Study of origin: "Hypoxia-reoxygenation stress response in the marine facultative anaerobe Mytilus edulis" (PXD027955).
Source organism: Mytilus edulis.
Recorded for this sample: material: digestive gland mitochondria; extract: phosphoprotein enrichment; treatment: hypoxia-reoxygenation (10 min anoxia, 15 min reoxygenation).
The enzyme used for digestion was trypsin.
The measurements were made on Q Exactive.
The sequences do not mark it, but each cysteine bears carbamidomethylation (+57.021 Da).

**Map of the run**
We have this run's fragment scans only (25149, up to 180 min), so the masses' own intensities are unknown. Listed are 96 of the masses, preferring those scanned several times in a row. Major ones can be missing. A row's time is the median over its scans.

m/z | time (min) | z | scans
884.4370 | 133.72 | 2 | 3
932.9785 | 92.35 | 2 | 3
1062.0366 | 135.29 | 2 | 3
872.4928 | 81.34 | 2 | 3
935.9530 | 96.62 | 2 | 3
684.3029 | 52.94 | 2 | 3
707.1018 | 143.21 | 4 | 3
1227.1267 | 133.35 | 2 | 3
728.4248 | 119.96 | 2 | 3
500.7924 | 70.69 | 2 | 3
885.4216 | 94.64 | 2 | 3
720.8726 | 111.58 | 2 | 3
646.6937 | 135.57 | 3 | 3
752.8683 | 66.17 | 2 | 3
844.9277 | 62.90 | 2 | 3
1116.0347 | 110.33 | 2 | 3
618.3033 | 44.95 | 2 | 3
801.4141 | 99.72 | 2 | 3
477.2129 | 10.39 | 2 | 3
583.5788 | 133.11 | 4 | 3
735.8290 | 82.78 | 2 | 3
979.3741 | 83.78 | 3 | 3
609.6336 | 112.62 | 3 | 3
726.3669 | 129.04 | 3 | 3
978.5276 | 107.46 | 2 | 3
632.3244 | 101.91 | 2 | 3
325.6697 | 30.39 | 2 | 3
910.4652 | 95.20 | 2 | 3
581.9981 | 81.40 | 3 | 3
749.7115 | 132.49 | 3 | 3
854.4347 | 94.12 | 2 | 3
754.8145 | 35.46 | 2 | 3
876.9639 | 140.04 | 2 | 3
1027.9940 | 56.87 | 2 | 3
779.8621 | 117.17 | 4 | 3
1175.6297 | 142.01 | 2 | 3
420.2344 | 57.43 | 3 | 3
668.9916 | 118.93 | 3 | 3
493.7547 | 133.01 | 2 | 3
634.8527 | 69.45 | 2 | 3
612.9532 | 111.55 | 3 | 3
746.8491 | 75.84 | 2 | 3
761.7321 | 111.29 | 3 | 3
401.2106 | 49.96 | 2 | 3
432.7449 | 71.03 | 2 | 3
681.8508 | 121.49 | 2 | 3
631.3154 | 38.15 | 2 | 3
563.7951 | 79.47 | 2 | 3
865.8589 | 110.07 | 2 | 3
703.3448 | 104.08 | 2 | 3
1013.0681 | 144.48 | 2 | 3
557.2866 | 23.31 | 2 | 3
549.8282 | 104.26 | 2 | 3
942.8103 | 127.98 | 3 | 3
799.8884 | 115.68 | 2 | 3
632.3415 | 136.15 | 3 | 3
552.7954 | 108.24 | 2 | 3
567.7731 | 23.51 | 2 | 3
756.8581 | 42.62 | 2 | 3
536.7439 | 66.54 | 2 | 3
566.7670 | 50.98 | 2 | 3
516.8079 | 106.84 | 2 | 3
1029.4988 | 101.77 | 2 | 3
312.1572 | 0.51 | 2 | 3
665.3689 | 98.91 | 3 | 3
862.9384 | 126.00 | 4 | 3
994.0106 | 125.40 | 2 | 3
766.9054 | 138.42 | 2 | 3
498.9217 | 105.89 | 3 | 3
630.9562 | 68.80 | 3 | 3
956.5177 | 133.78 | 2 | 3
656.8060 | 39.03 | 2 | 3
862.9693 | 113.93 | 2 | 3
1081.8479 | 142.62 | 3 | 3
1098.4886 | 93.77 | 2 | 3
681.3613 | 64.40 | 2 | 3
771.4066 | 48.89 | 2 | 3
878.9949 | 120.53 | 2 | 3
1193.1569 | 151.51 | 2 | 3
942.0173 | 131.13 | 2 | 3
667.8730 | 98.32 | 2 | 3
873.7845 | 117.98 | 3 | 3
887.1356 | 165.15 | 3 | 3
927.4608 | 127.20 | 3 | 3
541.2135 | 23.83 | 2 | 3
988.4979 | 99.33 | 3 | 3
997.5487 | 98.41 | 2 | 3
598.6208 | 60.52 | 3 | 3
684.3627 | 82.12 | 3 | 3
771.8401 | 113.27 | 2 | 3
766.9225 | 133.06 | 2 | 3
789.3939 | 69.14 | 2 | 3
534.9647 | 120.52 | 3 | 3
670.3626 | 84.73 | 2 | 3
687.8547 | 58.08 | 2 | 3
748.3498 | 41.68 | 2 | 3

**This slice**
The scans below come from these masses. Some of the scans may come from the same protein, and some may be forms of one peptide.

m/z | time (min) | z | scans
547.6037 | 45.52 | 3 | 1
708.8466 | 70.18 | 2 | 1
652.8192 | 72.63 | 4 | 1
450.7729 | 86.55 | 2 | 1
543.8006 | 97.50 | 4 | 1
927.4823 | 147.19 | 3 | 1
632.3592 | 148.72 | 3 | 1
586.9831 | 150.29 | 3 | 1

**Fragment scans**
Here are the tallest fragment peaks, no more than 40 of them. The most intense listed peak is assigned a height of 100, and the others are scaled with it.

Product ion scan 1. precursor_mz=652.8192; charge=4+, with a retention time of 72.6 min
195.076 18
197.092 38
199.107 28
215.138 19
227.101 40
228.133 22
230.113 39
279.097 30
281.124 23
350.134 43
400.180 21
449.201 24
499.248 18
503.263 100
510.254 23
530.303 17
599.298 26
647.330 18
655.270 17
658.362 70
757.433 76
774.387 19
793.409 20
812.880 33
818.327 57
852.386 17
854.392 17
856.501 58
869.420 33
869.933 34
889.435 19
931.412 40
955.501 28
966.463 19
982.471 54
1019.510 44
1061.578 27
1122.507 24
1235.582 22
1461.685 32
Best match: TQTSVQPELSEDYLKDRDPCVK (prob. 0.90)
Fragment ions:
b2+	230.11
b4-H2O+	400.18
b5-H2O+	499.25
y4+	503.26
y10++	647.33
y6+	774.39
y13++	812.88
b8-NH3+	854.39
y14++	869.42
y16++	982.47
Further peaks fit a co-eluting peptide: YDAVVVGAGGAGLR [z=2] - b2+ 279.10, b3+ 350.13, b4+ 449.20, y6+ 530.30, y8+ 658.36, y9+ 757.43, y10+ 856.50, b10+ 889.44

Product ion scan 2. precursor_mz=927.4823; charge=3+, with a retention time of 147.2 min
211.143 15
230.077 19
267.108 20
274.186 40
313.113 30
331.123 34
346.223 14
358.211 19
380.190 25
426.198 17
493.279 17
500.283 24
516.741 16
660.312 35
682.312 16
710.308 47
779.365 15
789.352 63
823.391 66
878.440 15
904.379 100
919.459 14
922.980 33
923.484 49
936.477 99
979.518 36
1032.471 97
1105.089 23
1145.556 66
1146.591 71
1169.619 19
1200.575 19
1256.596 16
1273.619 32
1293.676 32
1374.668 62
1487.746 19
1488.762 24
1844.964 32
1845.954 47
Best match: DNTIEHLLPLFLTQLKDECPEVR (prob. 0.99)
Fragment ions:
int LP	211.14
b2+	230.08
int EH	267.11
y2+	274.19
b3-H2O+	313.11
b3+	331.12
int PLF	358.21
int IEH	380.19
b4-H2O+	426.20
int IEHL	493.28
y4+	500.28
y8++	516.74
y5+	660.31
a6+	682.31
b6+	710.31
y6+	789.35
b7+	823.39
y7+	904.38
b8-NH3+	919.46
y15++	922.98
y15++ isotope	923.48
b8+	936.48
y16++	979.52
y8+	1032.47
y9+	1145.56
y10-NH3+	1256.60
y10+	1273.62
b11+	1293.68
y11+	1374.67
y12+	1487.75
y12+ isotope	1488.76
y15+	1844.96
y15+ isotope	1845.95

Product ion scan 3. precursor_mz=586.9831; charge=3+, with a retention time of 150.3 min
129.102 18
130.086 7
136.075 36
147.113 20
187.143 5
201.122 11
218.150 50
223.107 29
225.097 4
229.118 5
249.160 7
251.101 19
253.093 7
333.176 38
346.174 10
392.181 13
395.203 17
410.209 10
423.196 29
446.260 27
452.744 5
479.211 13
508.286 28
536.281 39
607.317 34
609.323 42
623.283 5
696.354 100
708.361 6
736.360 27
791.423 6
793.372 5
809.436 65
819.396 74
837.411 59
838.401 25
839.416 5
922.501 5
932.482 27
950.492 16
Best match: GLDHIAETILSYLDAK (prob. 0.99)
Fragment ions:
y1-H2O+	129.10
y1-NH3+	130.09
imm. Y	136.08
y1+	147.11
y2-NH3+	201.12
y2+	218.15
int SY-CO	223.11
int DH-CO	225.10
int LD	229.12
int SY	251.10
int DH	253.09
y3+	333.18
int YLD	392.18
a4+	395.20
b4+	423.20
y4+	446.26
int SYLD	479.21
a5+	508.29
b5+	536.28
b6+	607.32
y5+	609.32
y6+	696.35
a7+	708.36
b7+	736.36
y7-H2O+	791.42
y7+	809.44
b8-H2O+	819.40
b8+	837.41
a9+	922.50
b9-H2O+	932.48
b9+	950.49

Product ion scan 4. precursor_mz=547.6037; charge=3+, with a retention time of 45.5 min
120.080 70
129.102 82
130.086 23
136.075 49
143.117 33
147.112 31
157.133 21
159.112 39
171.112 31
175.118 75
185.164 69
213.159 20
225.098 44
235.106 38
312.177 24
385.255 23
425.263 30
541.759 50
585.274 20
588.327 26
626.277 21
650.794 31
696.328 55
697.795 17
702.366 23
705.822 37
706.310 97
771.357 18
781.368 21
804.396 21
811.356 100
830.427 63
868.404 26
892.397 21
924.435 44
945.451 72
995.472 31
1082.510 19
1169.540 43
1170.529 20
Best match: VLQMSHDQNYLHR (prob. 0.99)
Fragment ions:
imm. Y	136.08
y1+	175.12
a2+	185.16
b2+	213.16
int SH	225.10
y2+	312.18
y3+	425.26
y8++	541.76
y9++	585.27
y4+	588.33
y10++	650.79
y5+	702.37
y11-H2O++	705.82
y11-NH3++	706.31
y6+	830.43
y7+	945.45
y8+	1082.51
y9+	1169.54

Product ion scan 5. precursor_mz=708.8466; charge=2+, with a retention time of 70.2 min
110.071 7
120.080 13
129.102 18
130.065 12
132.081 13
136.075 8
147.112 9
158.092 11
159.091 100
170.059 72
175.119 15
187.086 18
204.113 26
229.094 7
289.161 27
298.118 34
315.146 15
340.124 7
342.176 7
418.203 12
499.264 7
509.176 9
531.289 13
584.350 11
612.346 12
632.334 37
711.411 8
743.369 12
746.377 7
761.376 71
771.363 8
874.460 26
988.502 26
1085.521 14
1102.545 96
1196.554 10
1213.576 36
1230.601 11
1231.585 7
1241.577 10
Best match: WQNNIETLENR (prob. 0.99)
Fragment ions:
y1-NH3+	158.09
imm. W	159.09
y1+	175.12
int NN	229.09
y2+	289.16
b2-NH3+	298.12
b2+	315.15
int NNI	342.18
y3+	418.20
y4+	531.29
y5+	632.33
y6-H2O+	743.37
y6+	761.38
y7+	874.46
y8+	988.50
y9-NH3+	1085.52
y9+	1102.55
y10-NH3+	1213.58
y10+	1230.60

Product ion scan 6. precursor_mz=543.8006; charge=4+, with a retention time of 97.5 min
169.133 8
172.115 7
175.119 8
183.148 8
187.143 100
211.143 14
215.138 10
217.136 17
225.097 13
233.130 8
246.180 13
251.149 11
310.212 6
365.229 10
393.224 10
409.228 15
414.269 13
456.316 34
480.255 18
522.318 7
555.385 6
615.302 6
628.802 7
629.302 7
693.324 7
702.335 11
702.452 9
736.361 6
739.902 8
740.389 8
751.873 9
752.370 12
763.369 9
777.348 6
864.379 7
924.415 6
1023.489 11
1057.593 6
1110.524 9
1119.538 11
Best match: TIAALHSPADLENHFVPLVK (prob. 0.90)
Fragment ions:
int PL-CO	183.15
a2+	187.14
int PL	211.14
b2+	215.14
int HS	225.10
y2+	246.18
int LH	251.15
int VPL	310.21
int AALH	393.22
y4+	456.32
y5+	555.39
y6+	702.45
y13++	739.90

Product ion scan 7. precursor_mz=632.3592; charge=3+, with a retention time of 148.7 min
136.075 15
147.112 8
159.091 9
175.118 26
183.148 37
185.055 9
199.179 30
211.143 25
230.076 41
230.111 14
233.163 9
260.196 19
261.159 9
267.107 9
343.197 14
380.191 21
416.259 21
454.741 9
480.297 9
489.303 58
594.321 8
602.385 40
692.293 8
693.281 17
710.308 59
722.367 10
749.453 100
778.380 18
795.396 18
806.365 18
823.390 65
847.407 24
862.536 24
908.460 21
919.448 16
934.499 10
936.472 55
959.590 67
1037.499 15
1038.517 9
Compared with scan 2, this peptide measures about 885.37 Da lighter. The peaks in common include scan 2's b2+, b6+, b7+ and b8+. Shifted by that mass, divided by the ion's charge: that scan's y11+ to 489.30 (y4+ here), y12+ to 602.39 (y5+ here), y15+ to 959.59 (y8+ here), y15++ to 480.30 (y8++ here).
Best match: DNTIEHLLPLFLTQLK (prob. 0.99)
Fragment ions:
y1+	147.11
int LP-CO	183.15
int LP	211.14
b2+	230.08
int TQ	230.11
int LF-CO	233.16
y2+	260.20
int LF	261.16
int EH	267.11
int LTQ	343.20
int IEH	380.19
y8++	480.30
y4+	489.30
y5+	602.39
b6-H2O+	692.29
b6-NH3+	693.28
b6+	710.31
y6+	749.45
a7+	795.40
b7-NH3+	806.37
b7+	823.39
y7+	862.54
b8-NH3+	919.45
b8+	936.47
y8+	959.59

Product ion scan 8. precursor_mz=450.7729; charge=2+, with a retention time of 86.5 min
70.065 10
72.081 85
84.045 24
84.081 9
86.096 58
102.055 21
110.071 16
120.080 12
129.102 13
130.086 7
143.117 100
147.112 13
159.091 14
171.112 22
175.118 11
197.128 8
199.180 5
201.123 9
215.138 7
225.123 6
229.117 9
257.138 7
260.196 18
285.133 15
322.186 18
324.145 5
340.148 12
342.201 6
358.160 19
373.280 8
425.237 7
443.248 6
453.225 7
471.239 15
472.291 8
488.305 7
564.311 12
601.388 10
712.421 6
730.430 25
Best match: AVELDILK (prob. 0.99)
Fragment ions:
imm. V	72.08
imm. E-H2O	84.05
imm. K-NH3	84.08
imm. L/I	86.10
imm. E	102.06
y1-H2O+	129.10
y1-NH3+	130.09
a2+	143.12
y1+	147.11
b2+	171.11
int VE-CO	201.12
int VE	229.12
y2+	260.20
int ELD-H2O	340.15
int VEL	342.20
int ELD	358.16
y3+	373.28
int ELDI	471.24
y4+	488.31
y5+	601.39
y6-H2O+	712.42
y6+	730.43

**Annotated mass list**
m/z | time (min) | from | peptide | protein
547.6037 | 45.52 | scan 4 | VLQMSHDQNYLHR | PPP2R1 (A0A8S3R522)
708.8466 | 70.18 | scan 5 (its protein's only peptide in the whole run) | WQNNIETLENR | Uncharacterized protein (A0A8S3USZ6) (rests on one peptide)
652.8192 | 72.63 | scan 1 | TQTSVQPELSEDYLKDRDPCVK | FBXW1_11 (A0A8S3Q253)
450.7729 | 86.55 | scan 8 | AVELDILK | PPP2R1 (A0A8S3R522)
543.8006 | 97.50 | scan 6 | TIAALHSPADLENHFVPLVK | PPP2R1 (A0A8S3R522)
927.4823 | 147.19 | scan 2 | DNTIEHLLPLFLTQLKDECPEVR | PPP2R1 (A0A8S3R522)
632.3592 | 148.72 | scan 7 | DNTIEHLLPLFLTQLK | PPP2R1 (A0A8S3R522)
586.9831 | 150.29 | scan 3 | GLDHIAETILSYLDAK | FBXW1_11 (A0A8S3Q253)

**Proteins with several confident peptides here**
- Scans 1 and 3: 2 peptides of FBXW1_11 (MEDL_4710, A0A8S3Q253). These scans cover residues 31-52 and 101-116 of its 683 residues.
- Scans 2, 4, 6, 7 and 8: 5 peptides of PPP2R1 (MEDL_18383, A0A8S3R522). These scans cover residues 115-134, 196-203, 360-382 and 487-499 of its 630 residues.